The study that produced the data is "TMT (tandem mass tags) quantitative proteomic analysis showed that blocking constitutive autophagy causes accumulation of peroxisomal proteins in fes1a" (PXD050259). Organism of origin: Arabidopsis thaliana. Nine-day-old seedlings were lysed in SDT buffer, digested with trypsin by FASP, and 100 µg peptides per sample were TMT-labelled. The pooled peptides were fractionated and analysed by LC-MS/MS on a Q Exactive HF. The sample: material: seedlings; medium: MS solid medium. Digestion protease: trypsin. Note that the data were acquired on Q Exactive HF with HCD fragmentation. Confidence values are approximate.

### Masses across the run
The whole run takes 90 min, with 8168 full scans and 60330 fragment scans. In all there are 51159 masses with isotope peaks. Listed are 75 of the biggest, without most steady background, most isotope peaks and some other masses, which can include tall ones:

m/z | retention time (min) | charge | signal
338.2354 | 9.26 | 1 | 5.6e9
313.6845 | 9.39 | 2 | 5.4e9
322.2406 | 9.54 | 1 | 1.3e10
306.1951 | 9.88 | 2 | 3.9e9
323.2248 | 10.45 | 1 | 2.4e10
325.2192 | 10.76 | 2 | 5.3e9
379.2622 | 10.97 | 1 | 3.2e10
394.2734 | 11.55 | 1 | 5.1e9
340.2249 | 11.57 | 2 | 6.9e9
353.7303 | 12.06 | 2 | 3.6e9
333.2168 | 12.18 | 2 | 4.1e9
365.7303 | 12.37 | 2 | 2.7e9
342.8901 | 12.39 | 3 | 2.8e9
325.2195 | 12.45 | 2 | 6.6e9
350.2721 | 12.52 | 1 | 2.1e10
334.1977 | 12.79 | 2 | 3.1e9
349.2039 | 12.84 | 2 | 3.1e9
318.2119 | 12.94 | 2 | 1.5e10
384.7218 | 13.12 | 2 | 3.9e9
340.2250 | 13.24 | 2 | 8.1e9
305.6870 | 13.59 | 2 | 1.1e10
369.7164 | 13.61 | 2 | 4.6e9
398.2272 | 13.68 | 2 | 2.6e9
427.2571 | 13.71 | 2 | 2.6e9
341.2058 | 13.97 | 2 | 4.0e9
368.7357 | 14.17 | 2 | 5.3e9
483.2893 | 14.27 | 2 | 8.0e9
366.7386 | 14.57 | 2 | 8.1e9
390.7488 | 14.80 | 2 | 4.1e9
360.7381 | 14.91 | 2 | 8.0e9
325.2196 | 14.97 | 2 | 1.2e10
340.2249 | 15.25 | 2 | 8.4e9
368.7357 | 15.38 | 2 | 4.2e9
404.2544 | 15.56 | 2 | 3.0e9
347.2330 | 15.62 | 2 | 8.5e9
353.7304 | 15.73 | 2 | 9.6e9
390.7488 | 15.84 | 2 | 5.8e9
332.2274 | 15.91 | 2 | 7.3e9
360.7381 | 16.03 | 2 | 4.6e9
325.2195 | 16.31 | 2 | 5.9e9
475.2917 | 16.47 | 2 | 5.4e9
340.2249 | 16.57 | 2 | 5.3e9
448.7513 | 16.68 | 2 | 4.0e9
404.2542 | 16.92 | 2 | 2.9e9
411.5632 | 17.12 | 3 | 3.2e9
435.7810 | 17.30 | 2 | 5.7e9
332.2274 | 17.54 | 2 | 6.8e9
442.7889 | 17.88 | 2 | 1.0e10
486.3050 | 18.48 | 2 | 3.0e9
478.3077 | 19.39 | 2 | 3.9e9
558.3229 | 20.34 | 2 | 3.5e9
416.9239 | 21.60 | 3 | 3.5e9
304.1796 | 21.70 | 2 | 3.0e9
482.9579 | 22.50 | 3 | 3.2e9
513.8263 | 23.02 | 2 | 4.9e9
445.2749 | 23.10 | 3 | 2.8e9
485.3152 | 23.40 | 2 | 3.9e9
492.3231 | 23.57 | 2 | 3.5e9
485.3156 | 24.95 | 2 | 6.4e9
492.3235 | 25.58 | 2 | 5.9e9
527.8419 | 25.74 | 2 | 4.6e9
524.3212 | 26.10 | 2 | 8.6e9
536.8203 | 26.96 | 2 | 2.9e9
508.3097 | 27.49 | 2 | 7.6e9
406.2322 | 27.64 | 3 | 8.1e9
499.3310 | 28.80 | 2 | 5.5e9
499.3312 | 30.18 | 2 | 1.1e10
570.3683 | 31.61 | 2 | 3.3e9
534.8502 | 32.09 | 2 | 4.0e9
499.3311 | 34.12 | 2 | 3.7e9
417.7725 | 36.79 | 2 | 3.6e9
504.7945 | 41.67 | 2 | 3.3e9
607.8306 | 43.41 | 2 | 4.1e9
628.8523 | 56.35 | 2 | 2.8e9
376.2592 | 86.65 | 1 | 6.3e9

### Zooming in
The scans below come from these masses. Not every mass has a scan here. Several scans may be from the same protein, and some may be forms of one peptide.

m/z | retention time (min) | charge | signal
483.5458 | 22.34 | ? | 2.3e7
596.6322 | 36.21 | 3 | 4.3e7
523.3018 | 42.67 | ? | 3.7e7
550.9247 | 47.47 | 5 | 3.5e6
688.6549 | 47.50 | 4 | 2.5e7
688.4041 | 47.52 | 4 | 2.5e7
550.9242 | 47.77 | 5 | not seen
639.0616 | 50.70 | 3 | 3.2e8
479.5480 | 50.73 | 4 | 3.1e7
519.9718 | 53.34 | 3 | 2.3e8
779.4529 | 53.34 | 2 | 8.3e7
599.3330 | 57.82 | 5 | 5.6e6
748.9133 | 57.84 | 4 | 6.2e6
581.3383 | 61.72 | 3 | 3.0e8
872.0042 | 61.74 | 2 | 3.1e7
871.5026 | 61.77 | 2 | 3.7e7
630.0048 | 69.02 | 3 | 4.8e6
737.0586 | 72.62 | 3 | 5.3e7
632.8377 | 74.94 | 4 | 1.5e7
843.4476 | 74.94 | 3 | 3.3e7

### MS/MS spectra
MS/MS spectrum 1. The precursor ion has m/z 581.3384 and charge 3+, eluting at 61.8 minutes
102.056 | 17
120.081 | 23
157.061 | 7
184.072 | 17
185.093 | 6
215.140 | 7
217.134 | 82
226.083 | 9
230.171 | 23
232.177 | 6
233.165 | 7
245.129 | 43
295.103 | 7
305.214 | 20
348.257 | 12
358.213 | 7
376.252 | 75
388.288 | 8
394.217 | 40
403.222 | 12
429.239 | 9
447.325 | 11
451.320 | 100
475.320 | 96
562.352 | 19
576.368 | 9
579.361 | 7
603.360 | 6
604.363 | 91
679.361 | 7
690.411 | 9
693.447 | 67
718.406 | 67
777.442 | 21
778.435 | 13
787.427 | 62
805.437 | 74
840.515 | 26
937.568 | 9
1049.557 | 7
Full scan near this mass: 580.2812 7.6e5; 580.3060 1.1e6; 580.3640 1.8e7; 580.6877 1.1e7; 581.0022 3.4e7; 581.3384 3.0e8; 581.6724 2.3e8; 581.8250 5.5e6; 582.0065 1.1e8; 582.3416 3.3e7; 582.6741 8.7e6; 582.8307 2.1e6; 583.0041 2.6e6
Peaks accounted for: 451.320 y1, 693.447 y3, 840.515 y4, 937.568 y5, 376.252 b1, 475.320 b2, 604.363 b3, 718.406 b4, 805.437 b5, 1049.557 b7, 562.352 y2-18, 787.427 b5-18, 348.257 a1, 447.325 a2, 576.368 a3, 690.411 a4, 777.442 a5, 185.093 int(SP), 217.134 int(PF-28), 245.129 int(PF), 358.213 int(PFL), 102.056 immonium E, 120.081 immonium F, 305.214 whole tag
Best hit: (tmtpro)-AVENSPFLEK(tmtpro)
Posterior probability: 99%
Source protein: Heat shock protein 90-2 (HSP90-2, P55737) (or a close relative)

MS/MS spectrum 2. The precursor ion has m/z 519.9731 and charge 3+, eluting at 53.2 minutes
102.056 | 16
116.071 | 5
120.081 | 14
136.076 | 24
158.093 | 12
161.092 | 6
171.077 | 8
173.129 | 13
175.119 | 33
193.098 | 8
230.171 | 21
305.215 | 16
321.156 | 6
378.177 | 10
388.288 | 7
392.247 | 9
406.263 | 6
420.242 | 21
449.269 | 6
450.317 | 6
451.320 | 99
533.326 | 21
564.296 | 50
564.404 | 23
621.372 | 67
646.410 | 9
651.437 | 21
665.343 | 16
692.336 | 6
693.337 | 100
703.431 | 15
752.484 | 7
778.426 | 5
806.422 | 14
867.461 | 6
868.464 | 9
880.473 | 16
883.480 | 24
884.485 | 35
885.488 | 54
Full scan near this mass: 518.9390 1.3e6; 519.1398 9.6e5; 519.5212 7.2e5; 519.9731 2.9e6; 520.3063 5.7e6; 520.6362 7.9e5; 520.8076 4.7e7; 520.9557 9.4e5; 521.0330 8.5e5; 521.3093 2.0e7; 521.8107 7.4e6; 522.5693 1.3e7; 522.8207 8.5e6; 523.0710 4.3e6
Peaks accounted for: 451.320 y1, 564.404 y2, 651.437 y3, 752.484 y4, 392.247 b1, 449.269 b2, 564.296 b3, 693.337 b4, 806.422 b5, 665.343 a4, 778.426 a5, 102.056 immonium E, 305.215 whole tag
Best hit: (tmtpro)-SGDELTSLK(tmtpro)
Posterior probability: 99%
Source protein: Heat shock protein 90-2 (HSP90-2, P55737) (or a close relative)

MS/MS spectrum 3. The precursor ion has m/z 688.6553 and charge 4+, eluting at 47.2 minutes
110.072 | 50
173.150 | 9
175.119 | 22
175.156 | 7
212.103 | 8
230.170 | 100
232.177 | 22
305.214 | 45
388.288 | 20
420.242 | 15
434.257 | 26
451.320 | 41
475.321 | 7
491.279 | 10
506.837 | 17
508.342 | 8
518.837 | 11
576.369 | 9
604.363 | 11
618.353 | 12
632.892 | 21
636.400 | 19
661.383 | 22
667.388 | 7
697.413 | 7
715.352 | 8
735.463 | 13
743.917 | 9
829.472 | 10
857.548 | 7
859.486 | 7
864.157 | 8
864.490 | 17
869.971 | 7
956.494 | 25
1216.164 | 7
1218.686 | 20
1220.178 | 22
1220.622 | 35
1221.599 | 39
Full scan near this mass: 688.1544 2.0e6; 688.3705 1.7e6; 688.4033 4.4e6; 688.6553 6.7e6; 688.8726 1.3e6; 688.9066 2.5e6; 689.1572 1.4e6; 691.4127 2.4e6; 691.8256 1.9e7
Peaks accounted for: 451.320 y1, 506.837 y3^2, 743.917 y7^2, 434.257 b1, 491.279 b2, 604.363 b3, 518.837 b4^2, 632.892 b6^2, 697.413 b7^2, 869.971 b10^2, 576.369 a3, 305.214 whole tag
Best hit: (tmtpro)-EGLK(tmtpro)LDETEDEK(tmtpro)K(tmtpro) at M+1
Posterior probability: 99%
Source protein: Heat shock protein 90-2 (HSP90-2, P55737) (or a close relative)

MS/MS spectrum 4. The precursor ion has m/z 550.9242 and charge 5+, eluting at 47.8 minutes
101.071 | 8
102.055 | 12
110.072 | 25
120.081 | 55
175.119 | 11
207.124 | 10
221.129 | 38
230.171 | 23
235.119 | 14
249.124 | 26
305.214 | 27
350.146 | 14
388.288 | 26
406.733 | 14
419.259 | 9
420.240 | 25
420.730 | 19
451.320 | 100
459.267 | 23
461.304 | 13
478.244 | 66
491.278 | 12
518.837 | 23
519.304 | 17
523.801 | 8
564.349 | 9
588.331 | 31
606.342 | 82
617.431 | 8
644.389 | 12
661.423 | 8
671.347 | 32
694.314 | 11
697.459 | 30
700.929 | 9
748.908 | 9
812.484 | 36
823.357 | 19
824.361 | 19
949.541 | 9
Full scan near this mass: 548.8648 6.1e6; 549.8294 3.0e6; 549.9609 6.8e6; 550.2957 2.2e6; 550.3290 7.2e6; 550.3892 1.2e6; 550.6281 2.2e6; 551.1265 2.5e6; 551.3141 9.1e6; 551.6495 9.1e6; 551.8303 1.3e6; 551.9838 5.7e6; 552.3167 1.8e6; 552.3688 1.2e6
Peaks accounted for: 451.320 y1, 564.349 y4^2, 491.278 b2, 518.837 b4^2, 102.055 immonium E, 305.214 whole tag
Best hit: (tmtpro)-EGLK(tmtpro)LDETEDEK(tmtpro)K(tmtpro)
Posterior probability: 90%
Source protein: Heat shock protein 90-2 (HSP90-2, P55737) (or a close relative)
Looks chimeric with: (tmtpro)-DVSPHDFVK(tmtpro), 3+, precursor 551.32. Ions: 606.342 b3, 697.459 y3, 812.484 y4, 949.541 y5

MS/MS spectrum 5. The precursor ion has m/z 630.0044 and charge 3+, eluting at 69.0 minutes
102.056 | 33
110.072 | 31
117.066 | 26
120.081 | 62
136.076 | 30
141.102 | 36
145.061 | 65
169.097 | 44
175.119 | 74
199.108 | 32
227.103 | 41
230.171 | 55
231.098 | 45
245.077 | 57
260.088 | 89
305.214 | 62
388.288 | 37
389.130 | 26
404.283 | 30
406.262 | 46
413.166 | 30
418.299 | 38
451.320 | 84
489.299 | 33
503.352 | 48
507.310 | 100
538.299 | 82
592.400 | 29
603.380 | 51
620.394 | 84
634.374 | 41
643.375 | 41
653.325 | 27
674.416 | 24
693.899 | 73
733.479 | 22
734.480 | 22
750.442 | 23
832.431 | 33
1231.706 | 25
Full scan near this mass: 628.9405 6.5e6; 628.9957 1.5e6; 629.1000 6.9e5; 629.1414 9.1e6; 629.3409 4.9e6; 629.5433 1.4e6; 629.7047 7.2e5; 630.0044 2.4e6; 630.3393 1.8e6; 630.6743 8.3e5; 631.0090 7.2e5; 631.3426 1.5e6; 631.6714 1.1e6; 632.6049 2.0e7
Peaks accounted for: 175.119 y1, 538.299 y4, 653.325 y5, 643.375 y8^2, 693.899 y9^2, 750.442 y10^2, 145.061 b2, 260.088 b3, 389.130 b4, 634.374 y8-18^2, 117.066 a2, 102.056 immonium E, 136.076 immonium Y, 305.214 whole tag
Best hit: SGDELTSLK(tmtpro)DYVTR
Posterior probability: 99%
Source protein: Heat shock protein 90-2 (HSP90-2, P55737) (or a close relative)

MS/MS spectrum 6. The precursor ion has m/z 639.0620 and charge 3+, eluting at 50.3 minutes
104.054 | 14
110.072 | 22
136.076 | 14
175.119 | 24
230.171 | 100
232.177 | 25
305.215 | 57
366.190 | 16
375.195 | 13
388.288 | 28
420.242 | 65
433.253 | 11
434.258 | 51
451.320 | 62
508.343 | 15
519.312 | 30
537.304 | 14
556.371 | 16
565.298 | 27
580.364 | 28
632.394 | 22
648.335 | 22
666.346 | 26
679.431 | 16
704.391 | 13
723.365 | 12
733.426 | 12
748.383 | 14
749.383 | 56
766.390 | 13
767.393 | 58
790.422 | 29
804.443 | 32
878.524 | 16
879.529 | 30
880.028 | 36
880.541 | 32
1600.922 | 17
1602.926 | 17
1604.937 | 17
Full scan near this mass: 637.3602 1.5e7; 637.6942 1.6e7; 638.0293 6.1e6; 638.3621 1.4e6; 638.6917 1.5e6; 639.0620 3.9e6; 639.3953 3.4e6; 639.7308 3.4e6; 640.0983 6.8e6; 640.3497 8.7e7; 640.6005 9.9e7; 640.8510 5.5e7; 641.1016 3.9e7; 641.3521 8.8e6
Peaks accounted for: 451.320 y1, 580.364 y2, 679.431 y3, 556.371 y4^2, 420.242 b1, 519.312 b2, 632.394 b3, 804.443 b5, 305.215 whole tag
Best hit: (tmtpro)-DVLGDK(tmtpro)VEK(tmtpro)
Posterior probability: 99%
Source protein: Heat shock protein 90-2 (HSP90-2, P55737) (or a close relative)

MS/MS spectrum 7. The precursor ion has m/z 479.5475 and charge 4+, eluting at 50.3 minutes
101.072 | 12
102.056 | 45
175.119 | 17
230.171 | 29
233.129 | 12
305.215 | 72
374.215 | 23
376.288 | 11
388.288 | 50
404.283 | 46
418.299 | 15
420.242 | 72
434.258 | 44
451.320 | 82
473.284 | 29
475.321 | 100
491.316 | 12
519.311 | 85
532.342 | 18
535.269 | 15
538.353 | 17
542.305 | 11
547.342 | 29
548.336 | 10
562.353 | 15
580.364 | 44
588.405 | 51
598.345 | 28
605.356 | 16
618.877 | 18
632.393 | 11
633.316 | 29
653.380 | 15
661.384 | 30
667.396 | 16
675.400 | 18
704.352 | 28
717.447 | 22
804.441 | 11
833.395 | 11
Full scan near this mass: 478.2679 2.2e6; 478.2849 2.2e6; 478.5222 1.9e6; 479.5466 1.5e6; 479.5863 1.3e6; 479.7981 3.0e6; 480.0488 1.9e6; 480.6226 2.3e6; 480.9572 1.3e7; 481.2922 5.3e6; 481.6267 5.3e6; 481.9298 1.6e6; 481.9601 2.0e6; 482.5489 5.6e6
Same neutral mass as scan 6, in a different charge state and at about the same time. Shared peaks include scan 6's b1, b2, b3, b5, y1 and y2.
Peaks accounted for: 451.320 y1, 580.364 y2, 420.242 b1, 519.311 b2, 632.393 b3, 804.441 b5, 618.877 b6^2, 562.353 y2-18, 491.316 a2, 605.356 int(GDK(tmtpro)), 102.056 immonium E, 305.215 whole tag
Best hit: (tmtpro)-DVLGDK(tmtpro)VEK(tmtpro)
Posterior probability: 99%
Source protein: Heat shock protein 90-2 (HSP90-2, P55737) (or a close relative)

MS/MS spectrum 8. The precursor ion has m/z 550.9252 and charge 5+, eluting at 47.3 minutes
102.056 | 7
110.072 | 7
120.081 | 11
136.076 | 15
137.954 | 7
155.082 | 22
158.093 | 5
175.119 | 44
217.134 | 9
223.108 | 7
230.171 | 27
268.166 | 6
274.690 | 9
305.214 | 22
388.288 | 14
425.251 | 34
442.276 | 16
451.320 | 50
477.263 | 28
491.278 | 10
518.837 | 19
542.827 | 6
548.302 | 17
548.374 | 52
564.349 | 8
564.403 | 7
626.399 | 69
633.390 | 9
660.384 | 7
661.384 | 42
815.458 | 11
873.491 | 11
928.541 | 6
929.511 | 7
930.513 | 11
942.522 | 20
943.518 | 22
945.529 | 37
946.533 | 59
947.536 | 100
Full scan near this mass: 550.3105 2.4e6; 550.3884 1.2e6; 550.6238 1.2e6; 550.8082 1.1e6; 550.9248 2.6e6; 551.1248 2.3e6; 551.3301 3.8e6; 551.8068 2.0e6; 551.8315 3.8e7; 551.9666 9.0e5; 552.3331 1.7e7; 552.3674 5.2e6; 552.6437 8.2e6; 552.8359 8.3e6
Peaks accounted for: 451.320 y1, 564.349 y4^2, 491.278 b2, 518.837 b4^2, 102.056 immonium E, 305.214 whole tag
Best hit: (tmtpro)-EGLK(tmtpro)LEETDDEK(tmtpro)K(tmtpro)
Posterior probability: 40%
Next best: (tmtpro)-EGLK(tmtpro)LDETEDEK(tmtpro)K(tmtpro) 35%; another sequence or form 25%
More than one sequence is compatible with the scan.
Looks chimeric with: (tmtpro)-GDALPGLR, 2+, precursor 551.83. Ions: 175.119 y1, 442.276 y4, 477.263 b2, 548.302 b3, 626.399 y6, 661.384 b4, 815.458 b6, 928.541 b7

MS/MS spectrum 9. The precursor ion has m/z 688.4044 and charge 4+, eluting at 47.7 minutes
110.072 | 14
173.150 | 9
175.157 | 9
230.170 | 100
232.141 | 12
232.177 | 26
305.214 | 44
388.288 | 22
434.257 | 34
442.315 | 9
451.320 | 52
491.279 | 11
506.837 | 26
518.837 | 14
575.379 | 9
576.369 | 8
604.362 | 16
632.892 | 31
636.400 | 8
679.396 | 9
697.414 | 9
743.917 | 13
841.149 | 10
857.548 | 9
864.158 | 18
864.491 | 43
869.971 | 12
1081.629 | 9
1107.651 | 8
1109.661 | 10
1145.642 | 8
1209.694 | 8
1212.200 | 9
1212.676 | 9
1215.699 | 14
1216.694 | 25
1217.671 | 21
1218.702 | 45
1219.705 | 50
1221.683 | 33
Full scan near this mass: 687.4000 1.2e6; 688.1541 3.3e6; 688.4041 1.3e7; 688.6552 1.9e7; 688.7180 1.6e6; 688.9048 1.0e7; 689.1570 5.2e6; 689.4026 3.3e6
The same neutral mass as scan 4, at another charge and at about the same time. Shared peaks include scan 4's b2, b4^2 and y1.
Peaks accounted for: 451.320 y1, 442.315 y2^2, 506.837 y3^2, 679.396 y6^2, 743.917 y7^2, 434.257 b1, 491.279 b2, 604.362 b3, 518.837 b4^2, 575.379 b5^2, 632.892 b6^2, 697.414 b7^2, 869.971 b10^2, 576.369 a3, 305.214 whole tag
Best hit: (tmtpro)-EGLK(tmtpro)LDETEDEK(tmtpro)K(tmtpro)
Posterior probability: 99%
Source protein: Heat shock protein 90-2 (HSP90-2, P55737) (or a close relative)

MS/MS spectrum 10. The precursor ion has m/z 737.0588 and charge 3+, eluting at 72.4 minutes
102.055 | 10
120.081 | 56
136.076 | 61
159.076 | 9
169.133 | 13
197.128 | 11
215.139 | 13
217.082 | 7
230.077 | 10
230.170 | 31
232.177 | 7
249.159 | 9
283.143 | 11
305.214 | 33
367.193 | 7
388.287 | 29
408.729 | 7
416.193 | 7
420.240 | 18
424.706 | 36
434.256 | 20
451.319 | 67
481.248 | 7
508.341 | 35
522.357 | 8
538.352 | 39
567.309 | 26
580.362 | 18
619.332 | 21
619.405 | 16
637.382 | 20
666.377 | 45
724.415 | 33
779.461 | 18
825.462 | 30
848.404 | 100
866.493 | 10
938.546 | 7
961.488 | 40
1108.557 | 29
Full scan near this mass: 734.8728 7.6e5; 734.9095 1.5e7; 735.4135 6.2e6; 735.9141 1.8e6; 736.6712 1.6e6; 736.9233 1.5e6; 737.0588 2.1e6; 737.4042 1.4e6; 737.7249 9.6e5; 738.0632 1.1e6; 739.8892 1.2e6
Peaks accounted for: 451.319 y1, 538.352 y2, 724.415 y4, 825.462 y5, 938.546 y6, 434.256 b1, 619.332 b3, 848.404 b5, 961.488 b6, 1108.557 b7, 159.076 int(TG), 197.128 int(IT-18), 215.139 int(IT), 217.082 int(ES), 230.077 int(ND), 102.055 immonium E, 120.081 immonium F, 136.076 immonium Y, 305.214 whole tag
Best hit: (tmtpro)-EGQNDIFYITGESK(tmtpro)
Posterior probability: 99%
Source protein: Heat shock protein 90-2 (HSP90-2, P55737) (or a close relative)

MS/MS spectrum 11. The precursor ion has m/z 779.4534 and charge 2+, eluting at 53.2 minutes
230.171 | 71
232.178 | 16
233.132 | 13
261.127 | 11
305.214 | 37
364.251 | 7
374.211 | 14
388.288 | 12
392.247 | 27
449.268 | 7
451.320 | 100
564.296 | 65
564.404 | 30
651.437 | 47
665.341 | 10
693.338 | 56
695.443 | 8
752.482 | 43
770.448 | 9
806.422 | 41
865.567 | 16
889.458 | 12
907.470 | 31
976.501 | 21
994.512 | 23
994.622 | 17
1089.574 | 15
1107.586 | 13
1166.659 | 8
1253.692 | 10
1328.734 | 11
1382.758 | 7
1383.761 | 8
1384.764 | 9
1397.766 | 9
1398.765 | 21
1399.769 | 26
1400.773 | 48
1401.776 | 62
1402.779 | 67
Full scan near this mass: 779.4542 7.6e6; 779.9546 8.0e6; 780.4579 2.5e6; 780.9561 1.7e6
The same neutral mass as scan 2, in a different charge state and at about the same time. Shared peaks include scan 2's b2, b3, b4, b5, y1, y2, y3 and y4.
Peaks accounted for: 451.320 y1, 564.404 y2, 651.437 y3, 752.482 y4, 865.567 y5, 1166.659 y8, 392.247 b1, 449.268 b2, 564.296 b3, 693.338 b4, 806.422 b5, 907.470 b6, 1107.586 b8, 889.458 b6-18, 1089.574 b8-18, 364.251 a1, 665.341 a4, 770.448 prec-18^2, 305.214 whole tag
Best hit: (tmtpro)-SGDELTSLK(tmtpro)
Posterior probability: 99%
Source protein: Heat shock protein 90-2 (HSP90-2, P55737) (or a close relative)

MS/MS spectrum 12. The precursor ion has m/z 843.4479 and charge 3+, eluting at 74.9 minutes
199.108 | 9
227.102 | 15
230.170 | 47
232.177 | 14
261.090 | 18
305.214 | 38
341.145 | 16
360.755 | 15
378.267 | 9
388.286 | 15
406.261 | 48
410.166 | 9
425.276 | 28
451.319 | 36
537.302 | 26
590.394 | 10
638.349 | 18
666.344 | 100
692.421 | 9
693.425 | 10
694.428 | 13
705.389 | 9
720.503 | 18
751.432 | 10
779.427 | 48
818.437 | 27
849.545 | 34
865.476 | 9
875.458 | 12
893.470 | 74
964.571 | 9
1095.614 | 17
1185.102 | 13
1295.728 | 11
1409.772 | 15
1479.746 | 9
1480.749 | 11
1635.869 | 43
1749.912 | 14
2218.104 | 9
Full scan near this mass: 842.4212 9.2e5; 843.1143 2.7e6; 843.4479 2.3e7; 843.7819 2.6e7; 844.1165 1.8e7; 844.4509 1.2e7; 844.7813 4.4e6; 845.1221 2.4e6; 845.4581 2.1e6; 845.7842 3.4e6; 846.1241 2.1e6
Peaks accounted for: 451.319 y1, 720.503 y3, 360.755 y3^2, 849.545 y4, 425.276 y4^2, 964.571 y5, 1095.614 y6, 1295.728 y8, 1409.772 y9, 705.389 y9^2, 1635.869 y11, 818.437 y11^2, 1749.912 y12, 875.458 y12^2, 406.261 b1, 537.302 b2, 666.344 b3, 779.427 b4, 893.470 b5, 590.394 y2-17, 378.267 a1, 638.349 a3, 751.432 a4, 865.476 a5, 199.108 int(PE-28), 227.102 int(PE), 261.090 int(ME), 341.145 int(NPE), 305.214 whole tag
Best hit: (tmtpro)-TMEINPENSIMDELRK(tmtpro)
Posterior probability: 99%
Source protein: Heat shock protein 90-2 (HSP90-2, P55737) (or a close relative)

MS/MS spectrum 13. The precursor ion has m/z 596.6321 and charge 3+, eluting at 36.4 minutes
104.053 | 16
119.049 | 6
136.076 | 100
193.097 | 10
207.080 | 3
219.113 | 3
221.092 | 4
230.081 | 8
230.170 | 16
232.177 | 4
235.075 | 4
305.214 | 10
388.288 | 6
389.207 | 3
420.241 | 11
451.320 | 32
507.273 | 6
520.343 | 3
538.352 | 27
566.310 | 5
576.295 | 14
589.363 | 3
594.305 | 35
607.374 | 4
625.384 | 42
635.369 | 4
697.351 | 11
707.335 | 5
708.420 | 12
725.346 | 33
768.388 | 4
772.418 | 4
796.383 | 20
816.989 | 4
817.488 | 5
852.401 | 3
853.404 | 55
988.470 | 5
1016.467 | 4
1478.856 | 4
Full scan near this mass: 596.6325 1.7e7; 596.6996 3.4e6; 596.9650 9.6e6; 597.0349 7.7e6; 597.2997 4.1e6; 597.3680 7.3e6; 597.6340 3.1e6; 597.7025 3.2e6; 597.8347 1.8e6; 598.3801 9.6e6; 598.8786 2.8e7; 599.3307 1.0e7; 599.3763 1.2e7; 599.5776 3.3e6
Peaks accounted for: 451.320 y1, 538.352 y2, 625.384 y3, 772.418 y4, 420.241 b1, 507.273 b2, 594.305 b3, 725.346 b4, 796.383 b5, 853.404 b6, 1016.467 b7, 520.343 y2-18, 607.374 y3-18, 708.420 y4-64, 576.295 b3-18, 707.335 b4-18, 566.310 a3, 697.351 a4, 768.388 a5, 988.470 a7, 193.097 int(GY-28), 207.080 int(M(ox)S-28), 221.092 int(GY), 235.075 int(M(ox)S), 104.053 immonium M, 136.076 immonium Y, 305.214 whole tag
Best hit: (tmtpro)-DSSMAGYM(ox)SSK(tmtpro)
Posterior probability: 99%
Source protein: Heat shock protein 90-2 (HSP90-2, P55737)

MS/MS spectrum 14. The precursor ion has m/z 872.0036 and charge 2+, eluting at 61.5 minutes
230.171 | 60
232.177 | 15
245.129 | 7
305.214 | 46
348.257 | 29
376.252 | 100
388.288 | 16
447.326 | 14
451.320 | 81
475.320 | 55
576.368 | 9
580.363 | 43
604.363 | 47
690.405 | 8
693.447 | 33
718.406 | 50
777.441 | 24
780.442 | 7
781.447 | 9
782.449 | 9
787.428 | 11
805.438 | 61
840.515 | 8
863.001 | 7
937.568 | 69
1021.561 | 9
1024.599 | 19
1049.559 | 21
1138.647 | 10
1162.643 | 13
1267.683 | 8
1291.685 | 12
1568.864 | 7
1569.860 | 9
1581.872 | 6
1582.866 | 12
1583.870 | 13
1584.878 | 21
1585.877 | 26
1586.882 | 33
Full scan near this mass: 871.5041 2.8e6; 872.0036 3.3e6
Peaks accounted for: 451.320 y1, 580.363 y2, 693.447 y3, 840.515 y4, 937.568 y5, 1024.599 y6, 1138.647 y7, 1267.683 y8, 376.252 b1, 475.320 b2, 604.363 b3, 718.406 b4, 805.438 b5, 1049.559 b7, 1162.643 b8, 1291.685 b9, 787.428 b5-18, 348.257 a1, 447.326 a2, 576.368 a3, 777.441 a5, 1021.561 a7, 245.129 int(PF), 305.214 whole tag
Best hit: (tmtpro)-AVENSPFLEK(tmtpro) at M+1
Posterior probability: 99%
Source protein: Heat shock protein 90-2 (HSP90-2, P55737) (or a close relative)

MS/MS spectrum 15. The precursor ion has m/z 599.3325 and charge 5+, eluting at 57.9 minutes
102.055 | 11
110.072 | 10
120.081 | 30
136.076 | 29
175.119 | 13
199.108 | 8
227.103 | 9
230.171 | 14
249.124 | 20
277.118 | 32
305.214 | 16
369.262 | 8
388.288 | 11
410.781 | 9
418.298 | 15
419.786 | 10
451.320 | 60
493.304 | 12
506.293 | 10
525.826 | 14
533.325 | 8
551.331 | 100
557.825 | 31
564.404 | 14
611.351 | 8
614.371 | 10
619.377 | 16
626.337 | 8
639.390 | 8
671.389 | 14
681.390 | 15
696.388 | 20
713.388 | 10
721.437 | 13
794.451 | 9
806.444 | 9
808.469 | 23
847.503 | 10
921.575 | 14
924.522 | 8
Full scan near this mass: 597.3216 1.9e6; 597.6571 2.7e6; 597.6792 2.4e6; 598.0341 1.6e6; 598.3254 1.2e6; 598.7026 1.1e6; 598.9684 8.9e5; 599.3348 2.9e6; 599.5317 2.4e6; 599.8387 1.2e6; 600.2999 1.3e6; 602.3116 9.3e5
Peaks accounted for: 451.320 y1, 713.388 y9^2, 369.262 b1^2, 419.786 b2^2, 493.304 b3^2, 557.825 b4^2, 614.371 b5^2, 671.389 b6^2, 681.390 y9-64^2, 410.781 b2-18^2, 102.055 immonium E, 305.214 whole tag
Best hit: (tmtpro)-K(tmtpro)TM(ox)EINPENSIM(ox)DELRK(tmtpro)
Posterior probability: 99%
Source protein: Heat shock protein 90-2 (HSP90-2, P55737) (or a close relative)

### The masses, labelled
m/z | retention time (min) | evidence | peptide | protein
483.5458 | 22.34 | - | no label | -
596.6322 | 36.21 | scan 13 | (tmtpro)-DSSMAGYM(ox)SSK(tmtpro) | HSP90-2
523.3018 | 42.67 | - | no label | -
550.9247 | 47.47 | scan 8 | (tmtpro)-EGLK(tmtpro)LEETDDEK(tmtpro)K(tmtpro) (only a guess) | -
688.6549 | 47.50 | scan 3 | (tmtpro)-EGLK(tmtpro)LDETEDEK(tmtpro)K(tmtpro) at M+1 | HSP90-2 (or a close relative)
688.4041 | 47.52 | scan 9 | (tmtpro)-EGLK(tmtpro)LDETEDEK(tmtpro)K(tmtpro) | HSP90-2 (or a close relative)
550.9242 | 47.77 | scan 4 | (tmtpro)-EGLK(tmtpro)LDETEDEK(tmtpro)K(tmtpro) | HSP90-2 (or a close relative)
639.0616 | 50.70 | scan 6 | (tmtpro)-DVLGDK(tmtpro)VEK(tmtpro) | HSP90-2 (or a close relative)
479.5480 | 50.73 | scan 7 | (tmtpro)-DVLGDK(tmtpro)VEK(tmtpro) | HSP90-2 (or a close relative)
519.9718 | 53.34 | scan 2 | (tmtpro)-SGDELTSLK(tmtpro) | HSP90-2 (or a close relative)
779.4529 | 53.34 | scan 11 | (tmtpro)-SGDELTSLK(tmtpro) | HSP90-2 (or a close relative)
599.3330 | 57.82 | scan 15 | (tmtpro)-K(tmtpro)TM(ox)EINPENSIM(ox)DELRK(tmtpro) | HSP90-2 (or a close relative)
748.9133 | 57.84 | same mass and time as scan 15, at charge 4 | (tmtpro)-K(tmtpro)TM(ox)EINPENSIM(ox)DELRK(tmtpro) | HSP90-2 (or a close relative)
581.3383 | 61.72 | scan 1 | (tmtpro)-AVENSPFLEK(tmtpro) | HSP90-2 (or a close relative)
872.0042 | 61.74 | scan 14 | (tmtpro)-AVENSPFLEK(tmtpro) at M+1 | HSP90-2 (or a close relative)
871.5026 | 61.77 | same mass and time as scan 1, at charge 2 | (tmtpro)-AVENSPFLEK(tmtpro) | HSP90-2 (or a close relative)
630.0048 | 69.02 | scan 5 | SGDELTSLK(tmtpro)DYVTR | HSP90-2 (or a close relative)
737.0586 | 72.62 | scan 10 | (tmtpro)-EGQNDIFYITGESK(tmtpro) | HSP90-2 (or a close relative)
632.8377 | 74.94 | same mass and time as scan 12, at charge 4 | (tmtpro)-TMEINPENSIMDELRK(tmtpro) | HSP90-2 (or a close relative)
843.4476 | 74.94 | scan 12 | (tmtpro)-TMEINPENSIMDELRK(tmtpro) | HSP90-2 (or a close relative)

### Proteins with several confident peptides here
- Scans 1, 2, 3, 4, 5, 6, 7, 9, 10, 11, 12, 13, 14 and 15: 9 peptides of Heat shock protein 90-2 (HSP90-2, P55737). These scans cover residues 441-454, 457-470, 472-481, 518-530, 548-556 and 592-619 of its 699 residues. 8 of the peptides could also come from a close relative.